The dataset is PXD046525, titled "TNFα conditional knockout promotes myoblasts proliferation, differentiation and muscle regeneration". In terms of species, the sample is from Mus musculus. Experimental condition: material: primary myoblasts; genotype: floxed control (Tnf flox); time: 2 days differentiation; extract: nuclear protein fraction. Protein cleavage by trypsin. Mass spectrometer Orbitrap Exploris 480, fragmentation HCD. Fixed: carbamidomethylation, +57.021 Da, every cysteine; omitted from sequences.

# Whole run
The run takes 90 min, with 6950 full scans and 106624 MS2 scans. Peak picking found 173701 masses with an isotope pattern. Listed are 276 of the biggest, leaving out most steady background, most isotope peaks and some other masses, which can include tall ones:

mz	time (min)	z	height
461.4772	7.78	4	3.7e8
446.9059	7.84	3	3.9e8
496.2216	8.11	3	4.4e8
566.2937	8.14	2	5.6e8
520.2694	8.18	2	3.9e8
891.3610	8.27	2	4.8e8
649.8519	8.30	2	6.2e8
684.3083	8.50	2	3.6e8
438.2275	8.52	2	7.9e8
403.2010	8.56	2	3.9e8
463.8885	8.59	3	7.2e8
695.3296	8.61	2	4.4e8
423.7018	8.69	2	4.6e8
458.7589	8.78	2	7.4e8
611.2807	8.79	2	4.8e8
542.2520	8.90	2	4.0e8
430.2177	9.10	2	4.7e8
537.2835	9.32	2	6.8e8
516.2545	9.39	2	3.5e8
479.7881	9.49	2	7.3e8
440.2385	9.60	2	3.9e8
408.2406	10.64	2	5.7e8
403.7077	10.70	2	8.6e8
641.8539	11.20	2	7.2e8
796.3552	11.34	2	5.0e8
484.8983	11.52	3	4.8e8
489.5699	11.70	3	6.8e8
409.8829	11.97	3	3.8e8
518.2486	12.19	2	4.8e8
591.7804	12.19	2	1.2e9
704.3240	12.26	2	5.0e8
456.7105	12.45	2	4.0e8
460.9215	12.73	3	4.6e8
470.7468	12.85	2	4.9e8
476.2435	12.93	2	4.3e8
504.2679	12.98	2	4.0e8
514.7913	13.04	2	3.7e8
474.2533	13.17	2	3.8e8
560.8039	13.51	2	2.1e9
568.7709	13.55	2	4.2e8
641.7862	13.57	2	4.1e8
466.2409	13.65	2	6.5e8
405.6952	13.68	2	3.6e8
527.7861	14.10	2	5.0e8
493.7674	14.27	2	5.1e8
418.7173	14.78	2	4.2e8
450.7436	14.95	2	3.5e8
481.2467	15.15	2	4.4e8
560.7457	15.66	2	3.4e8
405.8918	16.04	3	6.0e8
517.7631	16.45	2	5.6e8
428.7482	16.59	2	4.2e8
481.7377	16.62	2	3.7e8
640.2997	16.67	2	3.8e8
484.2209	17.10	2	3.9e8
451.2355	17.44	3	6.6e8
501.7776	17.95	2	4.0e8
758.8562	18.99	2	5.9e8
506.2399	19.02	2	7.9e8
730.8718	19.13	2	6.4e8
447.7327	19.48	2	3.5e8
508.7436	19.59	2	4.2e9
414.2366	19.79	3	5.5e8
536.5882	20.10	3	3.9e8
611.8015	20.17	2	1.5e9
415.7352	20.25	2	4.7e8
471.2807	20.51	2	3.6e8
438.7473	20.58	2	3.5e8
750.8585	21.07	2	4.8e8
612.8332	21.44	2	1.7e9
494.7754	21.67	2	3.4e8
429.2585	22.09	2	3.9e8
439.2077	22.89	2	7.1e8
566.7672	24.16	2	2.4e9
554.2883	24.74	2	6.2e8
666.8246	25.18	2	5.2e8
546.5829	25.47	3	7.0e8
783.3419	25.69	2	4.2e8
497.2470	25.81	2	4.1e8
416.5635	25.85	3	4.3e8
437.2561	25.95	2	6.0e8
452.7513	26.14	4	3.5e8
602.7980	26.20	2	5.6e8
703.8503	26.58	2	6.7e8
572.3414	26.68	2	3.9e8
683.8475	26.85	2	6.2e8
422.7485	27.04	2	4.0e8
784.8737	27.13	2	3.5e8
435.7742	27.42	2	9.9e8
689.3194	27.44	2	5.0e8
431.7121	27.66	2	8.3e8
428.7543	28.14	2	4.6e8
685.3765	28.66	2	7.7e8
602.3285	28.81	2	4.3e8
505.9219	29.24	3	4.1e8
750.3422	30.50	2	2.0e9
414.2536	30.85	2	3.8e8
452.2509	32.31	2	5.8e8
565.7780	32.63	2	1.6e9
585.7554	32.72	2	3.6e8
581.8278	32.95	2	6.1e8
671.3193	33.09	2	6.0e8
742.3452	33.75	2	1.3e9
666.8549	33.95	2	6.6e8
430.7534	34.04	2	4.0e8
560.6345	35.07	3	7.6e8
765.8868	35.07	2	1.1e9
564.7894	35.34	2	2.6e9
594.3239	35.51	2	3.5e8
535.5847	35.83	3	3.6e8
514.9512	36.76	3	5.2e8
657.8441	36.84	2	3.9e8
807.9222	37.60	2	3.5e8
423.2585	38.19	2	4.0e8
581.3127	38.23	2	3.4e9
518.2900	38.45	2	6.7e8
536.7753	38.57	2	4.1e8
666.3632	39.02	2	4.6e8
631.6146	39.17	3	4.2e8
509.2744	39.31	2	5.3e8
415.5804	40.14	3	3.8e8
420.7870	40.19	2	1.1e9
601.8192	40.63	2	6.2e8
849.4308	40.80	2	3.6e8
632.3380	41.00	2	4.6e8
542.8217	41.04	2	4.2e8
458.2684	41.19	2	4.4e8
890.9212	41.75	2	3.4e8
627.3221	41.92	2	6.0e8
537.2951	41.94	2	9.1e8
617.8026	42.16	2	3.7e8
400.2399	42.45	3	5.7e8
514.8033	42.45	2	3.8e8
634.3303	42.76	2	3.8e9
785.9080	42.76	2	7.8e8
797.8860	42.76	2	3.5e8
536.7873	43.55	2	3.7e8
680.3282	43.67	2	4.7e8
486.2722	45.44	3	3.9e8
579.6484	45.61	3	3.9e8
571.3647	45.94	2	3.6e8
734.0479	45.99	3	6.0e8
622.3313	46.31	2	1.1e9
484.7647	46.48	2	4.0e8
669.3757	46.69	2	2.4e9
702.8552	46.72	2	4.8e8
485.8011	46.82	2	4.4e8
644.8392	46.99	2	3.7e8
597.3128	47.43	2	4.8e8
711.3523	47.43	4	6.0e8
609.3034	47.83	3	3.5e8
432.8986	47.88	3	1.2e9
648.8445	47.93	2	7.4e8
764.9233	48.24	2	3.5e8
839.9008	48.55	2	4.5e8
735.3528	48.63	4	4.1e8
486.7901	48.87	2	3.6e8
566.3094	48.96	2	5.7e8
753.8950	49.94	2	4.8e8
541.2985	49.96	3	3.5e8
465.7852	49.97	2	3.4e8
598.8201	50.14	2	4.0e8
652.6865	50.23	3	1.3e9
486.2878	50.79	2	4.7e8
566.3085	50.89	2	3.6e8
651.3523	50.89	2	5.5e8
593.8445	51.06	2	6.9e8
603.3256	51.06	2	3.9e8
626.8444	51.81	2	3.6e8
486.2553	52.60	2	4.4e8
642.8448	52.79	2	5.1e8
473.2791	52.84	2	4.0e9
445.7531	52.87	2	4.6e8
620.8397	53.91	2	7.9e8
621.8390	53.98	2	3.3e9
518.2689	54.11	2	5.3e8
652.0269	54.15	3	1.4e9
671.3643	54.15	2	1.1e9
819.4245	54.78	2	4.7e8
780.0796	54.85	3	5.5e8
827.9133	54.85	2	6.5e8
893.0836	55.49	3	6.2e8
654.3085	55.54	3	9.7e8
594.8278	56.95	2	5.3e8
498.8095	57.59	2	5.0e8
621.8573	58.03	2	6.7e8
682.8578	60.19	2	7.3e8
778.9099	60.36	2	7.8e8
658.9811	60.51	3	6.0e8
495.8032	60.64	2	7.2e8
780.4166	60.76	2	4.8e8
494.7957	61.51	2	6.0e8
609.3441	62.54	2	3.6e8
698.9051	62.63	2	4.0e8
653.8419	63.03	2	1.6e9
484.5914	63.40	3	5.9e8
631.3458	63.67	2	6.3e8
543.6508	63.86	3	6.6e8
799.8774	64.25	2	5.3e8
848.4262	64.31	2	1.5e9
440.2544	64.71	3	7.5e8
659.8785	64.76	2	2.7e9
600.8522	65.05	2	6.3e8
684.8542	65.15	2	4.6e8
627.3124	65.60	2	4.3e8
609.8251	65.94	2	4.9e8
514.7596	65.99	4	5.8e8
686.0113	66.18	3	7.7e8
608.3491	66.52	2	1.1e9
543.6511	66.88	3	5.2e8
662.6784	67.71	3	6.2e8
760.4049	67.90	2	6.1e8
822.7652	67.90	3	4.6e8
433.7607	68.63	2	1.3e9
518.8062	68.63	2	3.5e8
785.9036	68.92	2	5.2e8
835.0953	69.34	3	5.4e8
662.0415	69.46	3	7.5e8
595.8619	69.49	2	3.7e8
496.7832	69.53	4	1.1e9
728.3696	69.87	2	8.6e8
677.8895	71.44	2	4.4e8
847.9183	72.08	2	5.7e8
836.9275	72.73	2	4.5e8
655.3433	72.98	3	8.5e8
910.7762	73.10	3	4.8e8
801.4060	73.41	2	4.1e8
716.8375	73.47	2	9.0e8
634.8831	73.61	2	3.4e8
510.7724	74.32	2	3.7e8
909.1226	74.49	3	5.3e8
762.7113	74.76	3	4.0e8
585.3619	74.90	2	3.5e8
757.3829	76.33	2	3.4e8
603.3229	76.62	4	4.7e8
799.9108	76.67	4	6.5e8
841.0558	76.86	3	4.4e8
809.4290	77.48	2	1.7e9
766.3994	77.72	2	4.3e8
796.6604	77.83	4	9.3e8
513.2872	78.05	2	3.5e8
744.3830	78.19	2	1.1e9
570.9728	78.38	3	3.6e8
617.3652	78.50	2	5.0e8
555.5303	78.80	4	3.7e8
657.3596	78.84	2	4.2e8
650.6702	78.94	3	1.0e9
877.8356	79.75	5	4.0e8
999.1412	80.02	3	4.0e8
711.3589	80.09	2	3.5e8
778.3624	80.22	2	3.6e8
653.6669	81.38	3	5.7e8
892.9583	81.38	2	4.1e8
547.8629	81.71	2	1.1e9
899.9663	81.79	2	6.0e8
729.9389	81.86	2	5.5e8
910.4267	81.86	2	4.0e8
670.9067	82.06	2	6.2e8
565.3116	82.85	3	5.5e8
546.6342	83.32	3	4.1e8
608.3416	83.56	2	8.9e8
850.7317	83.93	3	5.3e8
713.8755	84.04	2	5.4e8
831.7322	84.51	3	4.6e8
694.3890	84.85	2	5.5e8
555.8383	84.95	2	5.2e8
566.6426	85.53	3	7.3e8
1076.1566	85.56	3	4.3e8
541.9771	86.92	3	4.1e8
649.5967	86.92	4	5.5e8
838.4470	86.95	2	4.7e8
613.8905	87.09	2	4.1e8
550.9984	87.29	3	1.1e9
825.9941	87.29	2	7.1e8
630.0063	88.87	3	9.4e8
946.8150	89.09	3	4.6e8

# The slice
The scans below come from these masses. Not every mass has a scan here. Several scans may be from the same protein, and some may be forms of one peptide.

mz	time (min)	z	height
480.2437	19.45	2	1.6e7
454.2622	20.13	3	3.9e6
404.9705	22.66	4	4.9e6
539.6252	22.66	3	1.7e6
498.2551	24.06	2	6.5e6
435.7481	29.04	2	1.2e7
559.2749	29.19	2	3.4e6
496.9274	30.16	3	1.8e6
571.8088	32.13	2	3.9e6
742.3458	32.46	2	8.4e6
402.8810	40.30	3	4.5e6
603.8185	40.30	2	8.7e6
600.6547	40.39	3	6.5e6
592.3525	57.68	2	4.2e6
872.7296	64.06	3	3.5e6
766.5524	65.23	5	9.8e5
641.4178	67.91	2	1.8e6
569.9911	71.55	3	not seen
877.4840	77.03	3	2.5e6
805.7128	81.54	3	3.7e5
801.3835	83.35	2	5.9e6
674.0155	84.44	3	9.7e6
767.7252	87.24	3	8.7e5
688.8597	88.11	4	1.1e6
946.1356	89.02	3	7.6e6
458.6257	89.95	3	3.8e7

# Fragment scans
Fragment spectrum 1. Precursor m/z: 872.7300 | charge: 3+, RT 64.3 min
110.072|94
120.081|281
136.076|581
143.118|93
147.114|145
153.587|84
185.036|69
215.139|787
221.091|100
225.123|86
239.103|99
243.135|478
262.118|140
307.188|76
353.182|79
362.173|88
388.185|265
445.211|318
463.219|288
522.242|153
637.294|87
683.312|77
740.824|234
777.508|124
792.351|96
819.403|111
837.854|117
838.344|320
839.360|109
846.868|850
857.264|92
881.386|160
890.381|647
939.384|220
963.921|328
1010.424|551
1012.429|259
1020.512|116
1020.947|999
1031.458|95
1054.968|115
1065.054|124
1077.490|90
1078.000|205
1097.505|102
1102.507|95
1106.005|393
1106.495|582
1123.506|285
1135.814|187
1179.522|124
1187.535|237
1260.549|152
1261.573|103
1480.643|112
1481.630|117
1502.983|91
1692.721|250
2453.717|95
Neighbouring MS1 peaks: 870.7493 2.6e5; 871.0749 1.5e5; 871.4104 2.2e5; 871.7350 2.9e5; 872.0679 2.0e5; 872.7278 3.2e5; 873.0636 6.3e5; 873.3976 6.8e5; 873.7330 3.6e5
Peaks accounted for:
ion	m/z
imm. H	110.072
imm. F	120.081
imm. Y	136.076
y1	147.114
a2	215.139
int(YG)	221.091
b2-H2O	225.123
b2	243.135
int(NF)	262.118
b3-H2O	388.185
b4-H2O	445.211
b4	463.219
y4	522.242
int(PN[+0.9840]GYHI)	683.312
y14^2	740.824
b7-H2O	819.403
y16-H2O^2	837.854
y8	838.344
y16^2	846.868
y17-H2O^2	881.386
y17^2	890.381
y9	939.384
y18^2	963.921
y10	1010.424
y19-NH3^2	1012.429
y19^2	1020.947
y20^2	1077.490
y20^2 13C	1078.000
y21^2	1106.005
y11-NH3	1106.495
y11	1123.506
y22^2	1187.535
y12	1260.549
y14	1480.643
y16	1692.721
Candidates:
#1 EIYGINFSPN[+0.9840]GYHIATGSGDNTCK - 95%

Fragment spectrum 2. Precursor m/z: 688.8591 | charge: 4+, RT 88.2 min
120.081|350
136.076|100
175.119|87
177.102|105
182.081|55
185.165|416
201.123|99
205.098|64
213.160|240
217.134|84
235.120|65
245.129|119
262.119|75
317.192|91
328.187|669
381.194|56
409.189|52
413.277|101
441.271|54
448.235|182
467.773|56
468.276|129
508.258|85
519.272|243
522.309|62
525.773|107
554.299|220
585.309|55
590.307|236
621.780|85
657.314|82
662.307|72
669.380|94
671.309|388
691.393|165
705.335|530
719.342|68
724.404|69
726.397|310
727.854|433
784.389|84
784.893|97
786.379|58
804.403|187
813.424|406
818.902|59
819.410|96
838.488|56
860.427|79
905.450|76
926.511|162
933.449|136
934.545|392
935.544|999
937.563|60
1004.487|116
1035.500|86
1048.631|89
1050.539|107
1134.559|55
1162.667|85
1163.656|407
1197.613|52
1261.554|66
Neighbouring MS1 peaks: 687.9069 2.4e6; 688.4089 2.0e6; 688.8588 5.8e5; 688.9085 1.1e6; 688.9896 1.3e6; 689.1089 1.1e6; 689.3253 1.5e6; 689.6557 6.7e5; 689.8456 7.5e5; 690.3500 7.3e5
Peaks accounted for:
ion	m/z
imm. F	120.081
y1	175.119
b5^3	235.120
int(VLIS)	413.277
y4	522.309
b10^2	621.780
b11-H2O^2	662.307
y5	669.380
b11^2	671.309
b12-NH3^2	719.342
y6	726.397
b12^2	727.854
b13^2	784.389
b13^2 13C	784.893
y7	813.424
b14-H2O^2	818.902
b14-NH3^2	819.410
b16-NH3^2	905.450
y8	926.511
Candidates:
#1 ELHWHPQCPGVLISTALSGFTVFR - 90%
Apparently also in the isolation window: LVDLPLGLPFYK, charge 2, m/z 687.91; its peaks: b2 213.160, b3 328.187, b4 441.271, y4 554.299, y6 724.404, y8 934.545

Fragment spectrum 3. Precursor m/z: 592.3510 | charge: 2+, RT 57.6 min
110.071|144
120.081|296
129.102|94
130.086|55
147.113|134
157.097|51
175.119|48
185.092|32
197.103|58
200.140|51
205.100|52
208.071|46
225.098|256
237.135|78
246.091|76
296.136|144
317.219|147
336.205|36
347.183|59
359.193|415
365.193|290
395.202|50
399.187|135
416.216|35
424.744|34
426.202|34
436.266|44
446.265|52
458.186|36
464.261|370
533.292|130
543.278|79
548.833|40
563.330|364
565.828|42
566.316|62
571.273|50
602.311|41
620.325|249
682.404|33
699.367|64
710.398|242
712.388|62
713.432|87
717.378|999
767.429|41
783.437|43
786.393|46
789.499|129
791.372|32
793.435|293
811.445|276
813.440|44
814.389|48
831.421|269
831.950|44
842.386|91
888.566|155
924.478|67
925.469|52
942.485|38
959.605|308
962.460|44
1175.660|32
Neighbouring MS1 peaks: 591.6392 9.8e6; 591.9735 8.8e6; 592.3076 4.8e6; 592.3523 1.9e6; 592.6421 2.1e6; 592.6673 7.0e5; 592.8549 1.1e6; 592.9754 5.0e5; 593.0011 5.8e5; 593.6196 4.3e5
Peaks accounted for:
ion	m/z
imm. H	110.071
imm. F	120.081
y1	175.119
a2	197.103
b2	225.098
b3	296.136
b4	395.202
y9^2	548.833
y6	789.499
y7	888.566
y8	959.605
Candidates:
#1 SHAVFQIILR - 99%

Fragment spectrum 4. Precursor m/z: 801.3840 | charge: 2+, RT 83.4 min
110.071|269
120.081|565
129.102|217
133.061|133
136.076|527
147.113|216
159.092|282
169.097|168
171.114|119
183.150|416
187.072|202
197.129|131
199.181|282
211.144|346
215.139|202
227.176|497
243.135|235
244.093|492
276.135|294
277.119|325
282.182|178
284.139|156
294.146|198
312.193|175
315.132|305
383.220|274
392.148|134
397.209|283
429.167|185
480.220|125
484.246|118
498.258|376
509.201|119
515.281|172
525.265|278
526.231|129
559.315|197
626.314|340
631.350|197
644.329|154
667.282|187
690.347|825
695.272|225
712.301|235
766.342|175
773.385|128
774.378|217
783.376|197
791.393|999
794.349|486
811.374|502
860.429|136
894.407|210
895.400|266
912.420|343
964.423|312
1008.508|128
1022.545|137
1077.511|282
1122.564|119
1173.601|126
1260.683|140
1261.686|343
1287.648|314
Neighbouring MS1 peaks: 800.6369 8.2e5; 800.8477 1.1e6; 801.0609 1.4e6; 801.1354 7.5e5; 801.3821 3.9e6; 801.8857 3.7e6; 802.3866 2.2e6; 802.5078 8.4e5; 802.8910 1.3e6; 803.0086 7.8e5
Peaks accounted for:
ion	m/z
imm. F	120.081
imm. W	159.092
int(PI-CO)	183.150
int(AD)	187.072
int(PI)	211.144
int(EN)	244.093
y2-H2O	276.135
y2-NH3	277.119
int(PIA)	282.182
int(PW)	284.139
y2	294.146
int(TPI)	312.193
b3	315.132
y3-NH3	392.148
int(PIAD)	397.209
b4	429.167
b5-NH3	509.201
int(PIADQ)	525.265
b5	526.231
y6	690.347
b6-NH3	695.272
b6	712.301
y7-H2O	773.385
y7-NH3	774.378
a7	783.376
y7	791.393
b7-NH3	794.349
b7	811.374
b8-H2O	894.407
b8-NH3	895.400
b8	912.420
b10	1122.564
y10	1173.601
y11	1287.648
Candidates:
#1 AENNPWVTPIADQF - 99%

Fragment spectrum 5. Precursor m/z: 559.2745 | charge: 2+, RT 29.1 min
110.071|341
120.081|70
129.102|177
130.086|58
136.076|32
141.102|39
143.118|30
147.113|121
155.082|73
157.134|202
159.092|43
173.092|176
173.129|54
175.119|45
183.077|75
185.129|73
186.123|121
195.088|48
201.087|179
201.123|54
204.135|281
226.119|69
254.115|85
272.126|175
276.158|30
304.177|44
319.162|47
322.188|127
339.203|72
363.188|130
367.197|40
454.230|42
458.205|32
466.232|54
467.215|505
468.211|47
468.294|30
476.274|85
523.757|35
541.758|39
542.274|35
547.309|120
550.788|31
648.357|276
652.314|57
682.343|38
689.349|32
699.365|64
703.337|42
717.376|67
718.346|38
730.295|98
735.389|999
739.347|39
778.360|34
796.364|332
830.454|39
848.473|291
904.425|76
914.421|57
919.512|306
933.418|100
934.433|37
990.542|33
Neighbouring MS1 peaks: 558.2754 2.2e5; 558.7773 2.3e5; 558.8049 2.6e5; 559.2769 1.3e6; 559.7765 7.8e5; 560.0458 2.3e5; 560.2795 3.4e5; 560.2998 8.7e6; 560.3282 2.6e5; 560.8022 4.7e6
Peaks accounted for:
ion	m/z
imm. H	110.071
imm. F	120.081
y1-H2O	129.102
y1-NH3	130.086
y1	147.113
a2	157.134
imm. W	159.092
b2	185.129
y2-H2O	186.123
y2	204.135
b3-H2O	304.177
y3	319.162
b3	322.188
y8-H2O^2	458.205
y8^2	467.215
y9^2	523.757
y6	739.347
y7-H2O	778.360
y7	796.364
b8	914.421
y8	933.418
Candidates:
#1 ALHGSWFDGK - 99%

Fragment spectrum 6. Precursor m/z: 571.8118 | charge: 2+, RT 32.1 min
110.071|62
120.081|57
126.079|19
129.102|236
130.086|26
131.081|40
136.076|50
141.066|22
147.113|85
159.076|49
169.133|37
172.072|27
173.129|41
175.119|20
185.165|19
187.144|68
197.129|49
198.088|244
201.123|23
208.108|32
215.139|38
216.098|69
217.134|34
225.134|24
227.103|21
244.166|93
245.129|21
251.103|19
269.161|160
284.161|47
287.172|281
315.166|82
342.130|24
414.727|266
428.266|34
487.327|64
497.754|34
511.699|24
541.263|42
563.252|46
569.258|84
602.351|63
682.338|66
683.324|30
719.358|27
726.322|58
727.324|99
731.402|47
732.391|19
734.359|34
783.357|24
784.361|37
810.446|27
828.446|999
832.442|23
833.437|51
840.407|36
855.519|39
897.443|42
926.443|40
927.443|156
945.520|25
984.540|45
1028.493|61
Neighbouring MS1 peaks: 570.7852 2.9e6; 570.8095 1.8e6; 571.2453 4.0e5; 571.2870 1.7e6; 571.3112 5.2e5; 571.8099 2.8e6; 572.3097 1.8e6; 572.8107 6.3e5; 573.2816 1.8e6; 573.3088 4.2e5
Peaks accounted for:
ion	m/z
y1-H2O	129.102
y1-NH3	130.086
a2	131.081
b2-H2O	141.066
y1	147.113
b2	159.076
int(VP-CO)	169.133
int(VP)	197.129
b3-H2O	198.088
b3	216.098
int(PE)	227.103
a4	287.172
b4	315.166
int(PED)	342.130
y8^2	414.727
y5	487.327
b6	541.263
int(PEDGGL)	569.258
y6	602.351
y8	828.446
y10	984.540
Candidates:
#1 GTGVPEDGGLIK - 90%

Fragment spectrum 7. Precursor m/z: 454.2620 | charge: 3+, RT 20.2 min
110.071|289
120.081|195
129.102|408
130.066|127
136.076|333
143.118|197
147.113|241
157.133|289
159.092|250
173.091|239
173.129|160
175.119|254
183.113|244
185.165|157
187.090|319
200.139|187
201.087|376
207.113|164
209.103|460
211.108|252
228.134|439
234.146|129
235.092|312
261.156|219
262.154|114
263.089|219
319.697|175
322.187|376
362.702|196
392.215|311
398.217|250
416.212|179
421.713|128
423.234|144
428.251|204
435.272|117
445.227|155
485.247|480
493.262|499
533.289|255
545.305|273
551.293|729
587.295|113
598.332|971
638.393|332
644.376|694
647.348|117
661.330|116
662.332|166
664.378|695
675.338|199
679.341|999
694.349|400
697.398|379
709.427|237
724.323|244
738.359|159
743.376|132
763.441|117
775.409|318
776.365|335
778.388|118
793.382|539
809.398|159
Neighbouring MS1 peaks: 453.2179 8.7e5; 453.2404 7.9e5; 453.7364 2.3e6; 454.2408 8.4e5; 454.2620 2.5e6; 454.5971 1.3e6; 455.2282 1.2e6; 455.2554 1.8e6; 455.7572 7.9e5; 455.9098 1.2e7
Peaks accounted for:
ion	m/z
imm. H	110.071
y1-H2O	129.102
y1	147.113
b2	209.103
y2	261.156
b3	322.187
y3	398.217
b4	423.234
y4	485.247
b5-H2O	533.289
b5	551.293
y5	598.332
b6-NH3	647.348
b6	664.378
y6	697.398
b7	763.441
Candidates:
#1 AHITQLVLSHNK - 99%

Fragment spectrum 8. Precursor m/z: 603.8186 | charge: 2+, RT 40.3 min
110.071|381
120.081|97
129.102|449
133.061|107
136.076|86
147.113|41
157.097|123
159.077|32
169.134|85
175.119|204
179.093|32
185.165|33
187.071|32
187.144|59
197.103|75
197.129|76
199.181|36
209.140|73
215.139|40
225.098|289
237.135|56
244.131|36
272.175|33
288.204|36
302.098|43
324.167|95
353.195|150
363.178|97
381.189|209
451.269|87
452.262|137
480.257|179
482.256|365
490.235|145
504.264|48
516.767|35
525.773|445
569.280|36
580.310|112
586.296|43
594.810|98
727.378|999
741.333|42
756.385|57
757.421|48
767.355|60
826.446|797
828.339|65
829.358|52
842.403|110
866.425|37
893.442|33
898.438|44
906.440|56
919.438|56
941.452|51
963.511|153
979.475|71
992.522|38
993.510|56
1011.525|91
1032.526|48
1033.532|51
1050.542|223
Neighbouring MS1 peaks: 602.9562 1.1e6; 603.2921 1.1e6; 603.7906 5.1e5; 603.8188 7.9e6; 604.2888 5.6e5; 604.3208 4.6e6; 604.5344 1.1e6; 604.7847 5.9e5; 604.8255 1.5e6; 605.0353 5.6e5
Peaks accounted for:
ion	m/z
imm. H	110.071
imm. F	120.081
a2	129.102
imm. Y	136.076
b2	157.097
y1	175.119
int(SH-CO)	197.103
int(HV-CO)	209.140
int(SH)	225.098
int(HV)	237.135
b3	244.131
y2	288.204
int(VSH)	324.167
a4	353.195
b4-H2O	363.178
b4	381.189
y3	451.269
a5	452.262
b5	480.257
y7^2	482.256
b9^2	516.767
y8^2	525.773
y4	580.310
precursor-H2O^2	594.810
y5	727.378
y6	826.446
b8	919.438
y7	963.511
b9	1032.526
b9 13C	1033.532
y8	1050.542
Candidates:
#1 GVSHVFEYIR - 99%

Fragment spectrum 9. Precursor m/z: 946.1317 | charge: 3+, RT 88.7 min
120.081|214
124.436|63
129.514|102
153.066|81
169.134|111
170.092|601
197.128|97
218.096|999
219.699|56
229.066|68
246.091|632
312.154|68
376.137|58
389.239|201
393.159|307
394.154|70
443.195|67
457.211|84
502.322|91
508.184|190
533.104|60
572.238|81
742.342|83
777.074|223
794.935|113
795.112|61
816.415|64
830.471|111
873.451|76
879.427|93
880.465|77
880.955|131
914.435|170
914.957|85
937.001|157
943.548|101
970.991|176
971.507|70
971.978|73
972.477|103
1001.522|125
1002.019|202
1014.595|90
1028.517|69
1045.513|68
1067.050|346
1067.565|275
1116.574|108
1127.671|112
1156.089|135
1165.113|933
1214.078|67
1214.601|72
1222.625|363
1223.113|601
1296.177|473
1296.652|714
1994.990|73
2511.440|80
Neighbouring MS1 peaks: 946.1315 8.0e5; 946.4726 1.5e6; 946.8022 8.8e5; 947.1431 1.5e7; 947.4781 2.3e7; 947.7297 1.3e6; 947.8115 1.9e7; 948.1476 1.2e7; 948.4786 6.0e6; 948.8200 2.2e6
Peaks accounted for:
ion	m/z
imm. F	120.081
int(PV-CO)	169.134
int(PV)	197.128
a2	218.096
b2-NH3	229.066
b2	246.091
int(DPV)	312.154
b3-NH3	376.137
y3	389.239
b3	393.159
int(DPVM)	443.195
int(PVME)	457.211
y4	502.322
b4	508.184
y7	830.471
y15^2	880.465
y16^2	937.001
y8	943.548
y17^2	1001.522
y17^2 13C	1002.019
y9	1014.595
y18^2	1067.050
y19^2	1116.574
y10	1127.671
y20-H2O^2	1156.089
y20^2	1165.113
y21^2	1222.625
y22^2	1296.177
Candidates:
#1 NMFDPVMEIGDHWHLAIQEAILEK - 99%

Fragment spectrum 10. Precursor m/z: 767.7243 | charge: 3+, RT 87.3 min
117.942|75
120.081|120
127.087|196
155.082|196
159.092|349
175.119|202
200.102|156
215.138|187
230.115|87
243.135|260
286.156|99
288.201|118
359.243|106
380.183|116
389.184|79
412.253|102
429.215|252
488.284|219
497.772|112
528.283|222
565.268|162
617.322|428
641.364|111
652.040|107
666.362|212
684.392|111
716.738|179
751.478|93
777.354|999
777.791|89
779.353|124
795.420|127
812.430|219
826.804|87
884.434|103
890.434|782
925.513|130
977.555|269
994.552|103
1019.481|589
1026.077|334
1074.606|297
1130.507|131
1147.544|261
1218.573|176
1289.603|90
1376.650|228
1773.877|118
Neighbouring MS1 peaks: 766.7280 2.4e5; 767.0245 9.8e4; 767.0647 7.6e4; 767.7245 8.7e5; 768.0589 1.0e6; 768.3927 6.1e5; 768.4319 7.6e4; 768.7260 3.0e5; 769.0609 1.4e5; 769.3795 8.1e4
Peaks accounted for:
ion	m/z
imm. W	159.092
y1	175.119
int(AQ)	200.102
a2	215.138
int(SAA)	230.115
b2	243.135
int(WV)	286.156
y2	288.201
y3	359.243
y6-H2O^2	380.183
y6^2	389.184
b3	429.215
y4	488.284
b4	528.283
y9-H2O^2	565.268
y5	617.322
b5	641.364
y6	777.354
b7	812.430
y7	890.434
b8	925.513
b9-H2O	994.552
y8	1019.481
y9-NH3	1130.507
y9	1147.544
y10	1218.573
y11	1289.603
y12	1376.650
y16	1773.877
Candidates:
#1 LEWVLGNISAAQELCEEALR - 99%

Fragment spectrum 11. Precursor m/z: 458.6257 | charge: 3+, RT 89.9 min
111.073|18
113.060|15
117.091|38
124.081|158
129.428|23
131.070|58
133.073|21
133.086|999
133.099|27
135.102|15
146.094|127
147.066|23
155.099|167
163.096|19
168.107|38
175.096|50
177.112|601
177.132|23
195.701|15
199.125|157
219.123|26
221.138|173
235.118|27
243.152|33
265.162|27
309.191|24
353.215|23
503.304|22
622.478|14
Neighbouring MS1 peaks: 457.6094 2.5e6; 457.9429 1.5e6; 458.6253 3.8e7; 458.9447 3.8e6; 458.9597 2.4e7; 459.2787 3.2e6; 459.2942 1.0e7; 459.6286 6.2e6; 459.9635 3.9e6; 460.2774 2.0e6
Peaks accounted for:
ion	m/z
b4	353.215
Candidates:
#1 APLAPKHIKGITK - 60%

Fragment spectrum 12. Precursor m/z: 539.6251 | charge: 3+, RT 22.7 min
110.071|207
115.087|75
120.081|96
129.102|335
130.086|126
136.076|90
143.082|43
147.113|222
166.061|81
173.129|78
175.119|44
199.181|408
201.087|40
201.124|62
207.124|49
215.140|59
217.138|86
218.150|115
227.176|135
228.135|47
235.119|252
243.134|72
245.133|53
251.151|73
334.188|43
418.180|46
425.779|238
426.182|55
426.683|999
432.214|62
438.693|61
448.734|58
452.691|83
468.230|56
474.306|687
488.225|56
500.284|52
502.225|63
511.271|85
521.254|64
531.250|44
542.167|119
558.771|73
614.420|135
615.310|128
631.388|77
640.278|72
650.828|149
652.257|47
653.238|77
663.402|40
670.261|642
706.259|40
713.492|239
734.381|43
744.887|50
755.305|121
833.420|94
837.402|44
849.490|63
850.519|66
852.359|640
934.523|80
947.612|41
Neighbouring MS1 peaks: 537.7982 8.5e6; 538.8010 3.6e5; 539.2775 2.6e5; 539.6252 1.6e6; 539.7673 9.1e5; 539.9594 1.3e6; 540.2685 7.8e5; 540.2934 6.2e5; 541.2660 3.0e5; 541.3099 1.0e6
Peaks accounted for:
ion	m/z
imm. H	110.071
y1-H2O	129.102
y1-NH3	130.086
y1	147.113
y2-NH3	201.124
y2	218.150
int(PHV)	334.188
b3	418.180
y8^2	425.779
b7^2	452.691
y9^2	474.306
b8^2	502.225
int(CEHD)	542.167
b9^2	558.771
y6	614.420
b10^2	615.310
b11^2	650.828
b5-H2O	652.257
b5-NH3	653.238
b5	670.261
y7	713.492
y13^2	744.887
y9	947.612
Candidates:
#1 KCEHDPHVLLAVAK - 99%

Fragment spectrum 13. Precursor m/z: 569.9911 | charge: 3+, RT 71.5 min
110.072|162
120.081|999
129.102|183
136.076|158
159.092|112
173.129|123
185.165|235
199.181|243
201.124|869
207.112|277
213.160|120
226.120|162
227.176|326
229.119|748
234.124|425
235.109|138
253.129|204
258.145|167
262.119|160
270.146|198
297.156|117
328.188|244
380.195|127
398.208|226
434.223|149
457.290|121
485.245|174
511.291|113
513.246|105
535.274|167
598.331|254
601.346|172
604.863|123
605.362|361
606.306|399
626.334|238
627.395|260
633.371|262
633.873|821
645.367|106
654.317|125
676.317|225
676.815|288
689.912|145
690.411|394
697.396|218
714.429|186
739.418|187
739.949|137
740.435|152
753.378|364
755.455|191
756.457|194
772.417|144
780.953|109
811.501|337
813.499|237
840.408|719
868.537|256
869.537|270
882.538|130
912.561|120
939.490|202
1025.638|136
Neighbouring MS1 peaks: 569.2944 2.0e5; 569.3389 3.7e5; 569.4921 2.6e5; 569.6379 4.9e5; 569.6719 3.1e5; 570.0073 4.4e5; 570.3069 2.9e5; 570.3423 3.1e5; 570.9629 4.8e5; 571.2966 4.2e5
Relative to scan 7, this peptide measures about 347.19 Da heavier. Shared peaks include that scan's y3, y4, y5 and y6.
Peaks accounted for:
ion	m/z
imm. H	110.072
imm. F	120.081
y1-H2O	129.102
a2	207.112
y4-H2O^2	234.124
b2	235.109
y3	398.208
y4	485.245
y9-H2O^2	511.291
y5	598.331
y11^2	645.367
y6	697.396
b14-H2O^2	772.417
y14^2	780.953
Candidates:
#1 FSLAHITQLVLSHNK - 85%

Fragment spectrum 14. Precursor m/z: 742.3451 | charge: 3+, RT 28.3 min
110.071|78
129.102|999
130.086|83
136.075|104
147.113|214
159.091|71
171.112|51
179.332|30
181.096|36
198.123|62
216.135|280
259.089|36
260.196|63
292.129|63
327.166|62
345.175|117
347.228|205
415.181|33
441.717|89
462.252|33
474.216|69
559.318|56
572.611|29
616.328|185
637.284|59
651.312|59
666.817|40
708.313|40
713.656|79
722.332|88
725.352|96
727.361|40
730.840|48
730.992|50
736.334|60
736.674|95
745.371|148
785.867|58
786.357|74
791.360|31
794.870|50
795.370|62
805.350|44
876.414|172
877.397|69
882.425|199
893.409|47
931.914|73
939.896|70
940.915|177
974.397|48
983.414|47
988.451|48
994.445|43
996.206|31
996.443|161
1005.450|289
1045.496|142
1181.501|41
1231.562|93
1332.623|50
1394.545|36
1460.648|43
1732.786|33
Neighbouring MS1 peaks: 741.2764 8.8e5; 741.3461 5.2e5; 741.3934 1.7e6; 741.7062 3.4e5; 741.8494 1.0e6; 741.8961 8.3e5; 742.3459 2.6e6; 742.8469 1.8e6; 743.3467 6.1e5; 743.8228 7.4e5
Peaks accounted for:
ion	m/z
imm. H	110.071
y1-H2O	129.102
y1-NH3	130.086
imm. Y	136.075
y1	147.113
imm. W	159.091
b2-H2O	198.123
b2	216.135
int(EE)	259.089
y2	260.196
int(YQ)	292.129
b3-H2O	327.166
b3	345.175
y3	347.228
y8^2	441.717
y4	462.252
b4	474.216
y5	559.318
y6	616.328
b5	637.284
y11^2	666.817
y12-NH3^2	722.332
y7-H2O	727.361
y12^2	730.840
precursor-H2O^3	736.334
precursor-NH3^3	736.674
y7	745.371
y13-H2O^2	785.867
y13-NH3^2	786.357
y13^2	794.870
y13^2 13C	795.370
b12^2	805.350
y14^2	876.414
y8	882.425
b7	893.409
y15-H2O^2	931.914
b15^2	939.896
y15^2	940.915
b16-H2O^2	974.397
b16^2	983.414
b8	994.445
y16-H2O^2	996.443
y16^2	1005.450
y9	1045.496
y10	1231.562
y11	1332.623
Candidates:
#1 SKEEYQQTWYHEGPN[+0.9840]SLK - 99%

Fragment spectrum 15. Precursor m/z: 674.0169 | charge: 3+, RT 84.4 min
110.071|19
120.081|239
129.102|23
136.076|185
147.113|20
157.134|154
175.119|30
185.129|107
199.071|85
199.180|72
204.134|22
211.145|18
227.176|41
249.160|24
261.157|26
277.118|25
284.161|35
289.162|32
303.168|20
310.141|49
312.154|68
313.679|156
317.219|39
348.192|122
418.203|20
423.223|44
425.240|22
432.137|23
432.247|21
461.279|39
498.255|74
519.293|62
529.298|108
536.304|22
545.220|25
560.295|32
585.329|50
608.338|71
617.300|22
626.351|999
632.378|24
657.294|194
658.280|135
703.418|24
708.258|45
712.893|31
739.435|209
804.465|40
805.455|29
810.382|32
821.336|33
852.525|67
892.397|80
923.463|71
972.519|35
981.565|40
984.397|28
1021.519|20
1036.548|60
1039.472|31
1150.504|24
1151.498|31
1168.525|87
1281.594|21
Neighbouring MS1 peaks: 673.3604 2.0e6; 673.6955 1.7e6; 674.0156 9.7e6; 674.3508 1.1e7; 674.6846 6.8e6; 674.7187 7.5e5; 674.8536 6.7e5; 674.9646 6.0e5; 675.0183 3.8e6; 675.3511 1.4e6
Peaks accounted for:
ion	m/z
imm. F	120.081
y1-H2O	129.102
imm. Y	136.076
y1	147.113
a2	157.134
b2	185.129
int(IL-CO)	199.180
y2	204.134
int(LP)	211.145
int(IL)	227.176
int(FE)	277.118
int(PPD)	310.141
y6^2	313.679
y3	317.219
b3	348.192
int(LPPD)	423.223
int(SDND)	432.137
y4	432.247
b4	461.279
y5	529.298
y6-H2O	608.338
y6	626.351
y7	739.435
y8	852.525
y9	981.565
b9	1039.472
b10-H2O	1150.504
b10-NH3	1151.498
b10	1168.525
b11	1281.594
Candidates:
#1 ALYLSDNDFEILPPDIGK - 99%

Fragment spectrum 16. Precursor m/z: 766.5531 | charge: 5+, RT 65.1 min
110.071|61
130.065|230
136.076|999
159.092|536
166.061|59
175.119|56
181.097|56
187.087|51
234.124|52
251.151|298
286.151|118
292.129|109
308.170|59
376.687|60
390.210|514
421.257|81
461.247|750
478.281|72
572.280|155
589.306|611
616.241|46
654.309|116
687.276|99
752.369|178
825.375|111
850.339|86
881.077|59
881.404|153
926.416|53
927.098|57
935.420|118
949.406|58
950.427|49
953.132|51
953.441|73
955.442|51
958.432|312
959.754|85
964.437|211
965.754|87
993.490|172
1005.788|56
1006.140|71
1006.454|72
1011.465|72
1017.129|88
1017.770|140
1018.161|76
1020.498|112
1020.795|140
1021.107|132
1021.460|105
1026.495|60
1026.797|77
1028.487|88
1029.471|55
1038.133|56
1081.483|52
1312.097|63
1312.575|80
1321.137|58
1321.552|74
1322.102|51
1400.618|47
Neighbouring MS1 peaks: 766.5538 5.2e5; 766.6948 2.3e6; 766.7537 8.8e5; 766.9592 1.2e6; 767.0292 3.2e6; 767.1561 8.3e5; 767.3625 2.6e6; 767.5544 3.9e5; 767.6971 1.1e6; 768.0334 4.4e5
Peaks accounted for:
ion	m/z
imm. H	110.071
imm. Y	136.076
imm. W	159.092
y1	175.119
b2	251.151
y6-H2O^2	286.151
int(YQ)	292.129
b3	308.170
y7^2	376.687
y4	390.210
b4	421.257
y5	461.247
b5	478.281
y6-NH3	572.280
y6	589.306
y7	752.369
b15^2	825.375
b24^3	881.077
b24^3 13C	881.404
b25^3	935.420
b26^3	964.437
y19-H2O^2	1081.483
b24-H2O^2	1312.097
b24-NH3^2	1312.575
Candidates:
#1 LHGLGPEDEGIYHCAPSAWVQHADYSWYQAGSAR - 90%

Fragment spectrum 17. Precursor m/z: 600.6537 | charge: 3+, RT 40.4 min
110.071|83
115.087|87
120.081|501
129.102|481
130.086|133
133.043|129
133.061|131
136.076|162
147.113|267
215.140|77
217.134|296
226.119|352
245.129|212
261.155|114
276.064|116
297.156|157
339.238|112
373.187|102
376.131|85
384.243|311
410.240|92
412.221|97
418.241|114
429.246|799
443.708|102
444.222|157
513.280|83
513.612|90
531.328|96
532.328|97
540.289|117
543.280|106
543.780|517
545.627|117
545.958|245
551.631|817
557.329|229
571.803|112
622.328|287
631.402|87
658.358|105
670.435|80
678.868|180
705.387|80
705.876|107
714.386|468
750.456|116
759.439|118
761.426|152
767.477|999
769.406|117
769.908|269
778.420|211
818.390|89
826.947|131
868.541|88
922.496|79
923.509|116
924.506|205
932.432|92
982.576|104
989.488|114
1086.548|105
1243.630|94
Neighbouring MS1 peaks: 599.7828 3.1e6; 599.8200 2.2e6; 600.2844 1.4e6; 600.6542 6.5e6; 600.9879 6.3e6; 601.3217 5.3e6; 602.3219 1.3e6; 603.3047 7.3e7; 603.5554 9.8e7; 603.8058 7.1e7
Peaks accounted for:
ion	m/z
imm. F	120.081
y1-H2O	129.102
y1-NH3	130.086
imm. C(cam)	133.043
y1	147.113
int(LT)	215.140
a2	217.134
int(PQ)	226.119
b2	245.129
y2	261.155
int(PQA)	297.156
int(PLK)	339.238
b3	373.187
int(TCN)	376.131
y7^2	384.243
int(PQAL)	410.240
y4-NH3	412.221
y4	429.246
b4	444.222
b5-NH3	540.289
y15^3	551.631
y10^2	571.803
y11^2	622.328
b6	658.358
y6	670.435
y12^2	678.868
y13-H2O^2	705.387
y13-NH3^2	705.876
y13^2	714.386
y7-NH3	750.456
y7	767.477
y14-H2O^2	769.406
y14-NH3^2	769.908
y14^2	778.420
b7	818.390
y15^2	826.947
b8	932.432
y9	982.576
b11	1243.630
Candidates:
#1 FPQALTCNTPLKPANK - 99%
Apparently also in the isolation window: DCYEVLGVSR, charge 2, m/z 599.28; its peaks: b2 276.064, y4 418.241, y5 531.328, y7 759.439, y8 922.496

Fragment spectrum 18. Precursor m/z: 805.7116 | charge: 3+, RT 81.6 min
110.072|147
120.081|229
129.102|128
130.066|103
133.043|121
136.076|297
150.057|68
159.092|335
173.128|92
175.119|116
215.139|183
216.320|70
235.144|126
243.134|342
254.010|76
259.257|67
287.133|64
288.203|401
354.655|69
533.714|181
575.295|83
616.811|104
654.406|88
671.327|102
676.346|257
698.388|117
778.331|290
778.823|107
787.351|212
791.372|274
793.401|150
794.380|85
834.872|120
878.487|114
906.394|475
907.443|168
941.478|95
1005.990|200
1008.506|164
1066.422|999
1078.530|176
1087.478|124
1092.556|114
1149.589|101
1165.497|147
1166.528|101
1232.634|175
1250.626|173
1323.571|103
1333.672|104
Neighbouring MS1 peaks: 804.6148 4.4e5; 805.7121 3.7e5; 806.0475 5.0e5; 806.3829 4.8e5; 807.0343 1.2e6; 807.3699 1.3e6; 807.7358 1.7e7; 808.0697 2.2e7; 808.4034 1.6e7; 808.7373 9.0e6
Peaks accounted for:
ion	m/z
imm. H	110.072
imm. C(cam)	133.043
imm. W	159.092
y1	175.119
a2	215.139
b2	243.134
y2	288.203
y8^2	533.714
b10^2	575.295
b11-H2O^2	616.811
y5	676.346
y6	791.372
b7	793.401
y7	906.394
y8	1066.422
b9	1092.556
b10	1149.589
y9	1165.497
b11-H2O	1232.634
b11	1250.626
y11	1323.571
Candidates:
#1 LEVWHAGLWGTVCDDSWDIR - 99%

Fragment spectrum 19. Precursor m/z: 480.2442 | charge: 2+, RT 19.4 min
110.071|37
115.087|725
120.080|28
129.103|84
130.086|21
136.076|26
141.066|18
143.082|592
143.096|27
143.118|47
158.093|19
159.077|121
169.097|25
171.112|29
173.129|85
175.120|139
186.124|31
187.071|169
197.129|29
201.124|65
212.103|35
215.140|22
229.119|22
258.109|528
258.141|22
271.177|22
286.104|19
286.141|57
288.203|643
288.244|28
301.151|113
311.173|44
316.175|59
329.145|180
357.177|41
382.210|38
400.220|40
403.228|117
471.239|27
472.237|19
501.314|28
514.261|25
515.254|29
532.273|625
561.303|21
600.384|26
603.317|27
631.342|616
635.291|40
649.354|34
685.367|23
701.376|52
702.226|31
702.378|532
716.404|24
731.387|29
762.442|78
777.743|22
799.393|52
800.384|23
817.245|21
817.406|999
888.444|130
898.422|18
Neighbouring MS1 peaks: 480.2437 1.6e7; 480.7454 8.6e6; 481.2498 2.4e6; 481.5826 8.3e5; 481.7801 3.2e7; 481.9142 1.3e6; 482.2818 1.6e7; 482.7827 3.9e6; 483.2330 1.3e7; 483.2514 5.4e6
Peaks accounted for:
ion	m/z
a2	115.087
b2	143.082
int(AV-CO)	143.118
y1-NH3	158.093
int(AD-CO)	159.077
int(AV)	171.112
y1	175.120
int(AD)	187.071
int(VE-CO)	201.124
int(VE)	229.119
b3	258.109
y2-NH3	271.177
int(DAV)	286.141
y2	288.203
a4	301.151
y5^2	316.175
b4	329.145
int(ADAV)	357.177
y3	403.228
precursor-H2O^2	471.239
y4-H2O	514.261
y4	532.273
y5	631.342
y6	702.378
y7-H2O	799.393
y7-NH3	800.384
y7	817.406
y8	888.444
Candidates:
#1 AADAVEDLR - 99%

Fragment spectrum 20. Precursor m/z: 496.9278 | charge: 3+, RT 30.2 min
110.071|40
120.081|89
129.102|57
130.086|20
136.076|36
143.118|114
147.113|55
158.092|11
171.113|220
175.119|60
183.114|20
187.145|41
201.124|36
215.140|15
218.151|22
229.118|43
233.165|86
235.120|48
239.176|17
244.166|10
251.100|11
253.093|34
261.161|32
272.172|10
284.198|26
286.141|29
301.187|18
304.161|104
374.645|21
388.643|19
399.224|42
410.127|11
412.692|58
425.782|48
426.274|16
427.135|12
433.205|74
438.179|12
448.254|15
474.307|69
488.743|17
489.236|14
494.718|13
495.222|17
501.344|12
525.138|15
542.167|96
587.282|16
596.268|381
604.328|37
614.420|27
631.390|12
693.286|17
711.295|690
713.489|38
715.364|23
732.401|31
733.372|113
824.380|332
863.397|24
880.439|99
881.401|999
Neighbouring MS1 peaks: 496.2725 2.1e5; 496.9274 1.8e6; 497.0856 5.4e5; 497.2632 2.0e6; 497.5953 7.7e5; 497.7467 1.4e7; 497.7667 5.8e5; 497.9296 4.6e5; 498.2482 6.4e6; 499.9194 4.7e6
Compared with scan 12, this peptide measures about 128.09 Da lighter. Recurring here: that scan's y1, y2, y6, y7, y8^2 and y9^2. Shifted by that mass, divided by the ion's charge: scan 12's b5 to 542.167 (b4 here), b7^2 to 388.643 (b6^2 here), b8^2 to 438.179 (b7^2 here), b9^2 to 494.718 (b8^2 here).
Peaks accounted for:
ion	m/z
imm. H	110.071
y1-H2O	129.102
y1-NH3	130.086
y1	147.113
y2-NH3	201.124
y2	218.151
b6^2	388.643
y8^2	425.782
b3	427.135
b7^2	438.179
y9^2	474.307
b8^2	494.718
y5	501.344
b4	542.167
y6	614.420
y7	713.489
Candidates:
#1 CEHDPHVLLAVAK - 90%
Apparently also in the isolation window: LGLDYEER, charge 2, m/z 497.75; its peaks: b2 171.113, y1 175.119, b3 284.198, y2 304.161, b4 399.224, y3 433.205, y4 596.268, y5 711.295, y6 824.380, y7 881.401

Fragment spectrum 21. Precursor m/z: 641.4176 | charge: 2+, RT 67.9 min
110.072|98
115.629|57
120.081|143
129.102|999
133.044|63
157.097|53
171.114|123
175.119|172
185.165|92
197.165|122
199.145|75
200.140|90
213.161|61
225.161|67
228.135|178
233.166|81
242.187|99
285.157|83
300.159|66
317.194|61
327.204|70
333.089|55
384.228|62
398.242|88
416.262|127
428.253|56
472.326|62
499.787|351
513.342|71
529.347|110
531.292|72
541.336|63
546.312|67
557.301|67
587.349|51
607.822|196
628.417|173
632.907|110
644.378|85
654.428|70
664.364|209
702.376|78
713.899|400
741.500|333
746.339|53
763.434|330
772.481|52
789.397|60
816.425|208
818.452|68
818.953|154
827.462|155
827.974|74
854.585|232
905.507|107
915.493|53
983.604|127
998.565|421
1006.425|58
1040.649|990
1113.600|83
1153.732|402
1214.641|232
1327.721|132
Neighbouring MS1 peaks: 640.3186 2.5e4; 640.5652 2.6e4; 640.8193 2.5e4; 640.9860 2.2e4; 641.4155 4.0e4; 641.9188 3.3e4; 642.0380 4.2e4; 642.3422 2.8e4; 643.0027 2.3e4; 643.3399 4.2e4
Peaks accounted for:
ion	m/z
y1	175.119
b2-NH3	225.161
b2	242.187
y3	317.194
y4	416.262
b4	428.253
a5	513.342
y5	529.347
b5	541.336
y6	628.417
precursor-NH3^2	632.907
y7	741.500
y8	854.585
y10	1040.649
y11	1153.732
Candidates:
#1 KIGEILVLVAAR - 99%
Apparently also in the isolation window: LGVQVVITDPEKLDQIR, charge 3, m/z 641.70; its peaks: b2 171.114, b4 398.242, y4 531.292, y5 644.378, y8 998.565, y9 1113.600, y10 1214.641, y11 1327.721

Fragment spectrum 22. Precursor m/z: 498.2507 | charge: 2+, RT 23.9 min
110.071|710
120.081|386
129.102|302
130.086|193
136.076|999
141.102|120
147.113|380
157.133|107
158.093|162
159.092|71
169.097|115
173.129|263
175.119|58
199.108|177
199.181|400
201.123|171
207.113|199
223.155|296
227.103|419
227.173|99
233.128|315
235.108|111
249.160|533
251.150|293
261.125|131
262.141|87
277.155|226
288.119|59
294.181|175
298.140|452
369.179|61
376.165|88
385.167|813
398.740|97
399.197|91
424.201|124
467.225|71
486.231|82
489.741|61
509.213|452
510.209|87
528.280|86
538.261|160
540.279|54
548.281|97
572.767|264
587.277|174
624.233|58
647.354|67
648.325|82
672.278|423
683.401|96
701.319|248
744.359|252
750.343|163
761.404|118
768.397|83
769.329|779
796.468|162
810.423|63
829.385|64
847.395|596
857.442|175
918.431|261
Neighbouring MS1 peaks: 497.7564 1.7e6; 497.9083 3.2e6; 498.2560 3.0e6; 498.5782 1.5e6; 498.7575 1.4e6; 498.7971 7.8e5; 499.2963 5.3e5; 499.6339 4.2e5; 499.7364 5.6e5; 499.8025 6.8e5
Peaks accounted for:
ion	m/z
imm. Y	136.076
y1-NH3	158.093
y1	175.119
a2	199.181
b2	227.173
y6-H2O^2	376.165
y6^2	385.167
precursor-NH3^2	489.741
y4	509.213
y5	672.278
y6	769.329
Candidates:
#1 LLPYSSCR - 90%
Apparently also in the isolation window: IYAPEAPYTSHDK, charge 3, m/z 497.91; its peaks: y1 147.113, y2 262.141, b2 277.155, y3 399.197, y4 486.231, y5 587.277, y6 750.343, y7 847.395, y8 918.431

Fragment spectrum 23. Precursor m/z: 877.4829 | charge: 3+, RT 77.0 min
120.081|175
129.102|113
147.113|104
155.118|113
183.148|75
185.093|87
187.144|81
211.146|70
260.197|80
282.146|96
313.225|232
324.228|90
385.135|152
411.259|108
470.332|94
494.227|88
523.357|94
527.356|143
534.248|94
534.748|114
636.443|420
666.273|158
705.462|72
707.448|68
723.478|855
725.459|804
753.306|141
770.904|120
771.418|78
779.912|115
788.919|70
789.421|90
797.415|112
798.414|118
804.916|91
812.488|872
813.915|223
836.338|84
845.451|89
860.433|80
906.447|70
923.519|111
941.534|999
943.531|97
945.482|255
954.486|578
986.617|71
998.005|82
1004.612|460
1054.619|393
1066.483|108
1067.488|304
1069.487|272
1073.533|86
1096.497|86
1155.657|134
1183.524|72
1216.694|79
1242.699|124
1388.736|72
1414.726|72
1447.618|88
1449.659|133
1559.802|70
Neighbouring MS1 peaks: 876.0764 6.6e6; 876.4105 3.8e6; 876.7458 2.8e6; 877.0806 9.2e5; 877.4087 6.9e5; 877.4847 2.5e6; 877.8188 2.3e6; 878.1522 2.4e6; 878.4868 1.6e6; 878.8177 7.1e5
Peaks accounted for:
ion	m/z
y1-H2O	129.102
y1	147.113
int(PL-CO)	183.148
int(SP)	185.093
y3^2	187.144
int(PL)	211.146
y2	260.197
int(SPP)	282.146
b3	313.225
int(PLL)	324.228
int(PDGD)	385.135
int(PLLS)	411.259
y4	470.332
int(PPSPD)	494.227
b5	523.357
y5	527.356
b6	636.443
b7-H2O	705.462
y7-H2O	707.448
b7	723.478
y7	725.459
b16-H2O^2	779.912
b16^2	788.919
b16^2 13C	789.421
y16-H2O^2	804.916
y8	812.488
y16^2	813.915
b17^2	845.451
y9-H2O	923.519
y9	941.534
y19-H2O^2	945.482
y19^2	954.486
b10-H2O	986.617
y20^2	998.005
b10	1004.612
y10	1054.619
y11	1155.657
b12	1216.694
y12	1242.699
b14	1388.736
y14	1414.726
b16-NH3	1559.802
Candidates:
#1 KLAPLLSPPSPDGDSTLESPTGPLLK - 99%

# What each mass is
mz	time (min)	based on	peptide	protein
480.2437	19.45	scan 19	AADAVEDLR	Pacsin2
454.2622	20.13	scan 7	AHITQLVLSHNK	Rsu1
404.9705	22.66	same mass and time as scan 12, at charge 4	KCEHDPHVLLAVAK	Prpf6
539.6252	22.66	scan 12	KCEHDPHVLLAVAK	Prpf6
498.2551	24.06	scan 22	LLPYSSCR	Lemd3
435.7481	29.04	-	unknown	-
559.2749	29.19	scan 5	ALHGSWFDGK	Lemd3
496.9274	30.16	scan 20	CEHDPHVLLAVAK	Prpf6
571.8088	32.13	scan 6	GTGVPEDGGLIK	Lemd3
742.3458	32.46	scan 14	SKEEYQQTWYHEGPN[+0.9840]SLK	Prpf4
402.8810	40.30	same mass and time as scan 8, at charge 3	GVSHVFEYIR	Rsu1
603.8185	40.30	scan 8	GVSHVFEYIR	Rsu1
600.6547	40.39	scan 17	FPQALTCNTPLKPANK	Lemd3
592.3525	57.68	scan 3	SHAVFQIILR	Kif2a
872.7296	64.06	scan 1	EIYGINFSPN[+0.9840]GYHIATGSGDNTCK	Prpf4
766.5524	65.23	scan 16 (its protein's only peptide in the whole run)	LHGLGPEDEGIYHCAPSAWVQHADYSWYQAGSAR	Igsf8 (rests on one peptide)
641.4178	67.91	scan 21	KIGEILVLVAAR	Prpf6
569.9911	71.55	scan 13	FSLAHITQLVLSHNK	Rsu1
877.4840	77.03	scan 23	KLAPLLSPPSPDGDSTLESPTGPLLK	Lemd3
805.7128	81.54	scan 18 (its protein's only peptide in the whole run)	LEVWHAGLWGTVCDDSWDIR	Ssc5d (rests on one peptide)
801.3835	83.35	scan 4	AENNPWVTPIADQF	Rsu1
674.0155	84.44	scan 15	ALYLSDNDFEILPPDIGK	Rsu1
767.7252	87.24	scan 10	LEWVLGNISAAQELCEEALR	Prpf6
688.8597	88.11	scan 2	ELHWHPQCPGVLISTALSGFTVFR	Grwd1
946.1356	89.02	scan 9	NMFDPVMEIGDHWHLAIQEAILEK	Lemd3
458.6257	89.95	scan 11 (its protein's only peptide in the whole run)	APLAPKHIKGITK (uncertain)	Aass, if the peptide is right (rests on one peptide)

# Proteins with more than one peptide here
- Scans 1 and 14: 2 peptides of U4/U6 small nuclear ribonucleoprotein Prp4 (Prpf4, Q9DAW6). These scans cover residues 157-174 and 408-431 of its 521 residues.
- Scans 4, 7, 8, 13 and 15: 5 peptides of Ras suppressor protein 1 (Rsu1, Q01730). These scans cover residues 37-51, 138-155, 213-226 and 229-238 of its 277 residues.
- Scans 5, 6, 9, 17, 22 and 23: 6 peptides of Inner nuclear membrane protein Man1 (Lemd3, Q9WU40). These scans cover residues 250-257, 373-398, 508-519, 800-823, 860-869 and 885-900 of its 921 residues.
- Scans 10, 12, 20 and 21: 4 peptides of Pre-mRNA-processing factor 6 (Prpf6, Q91YR7). These scans cover residues 684-703, 836-849 and 925-936 of its 941 residues.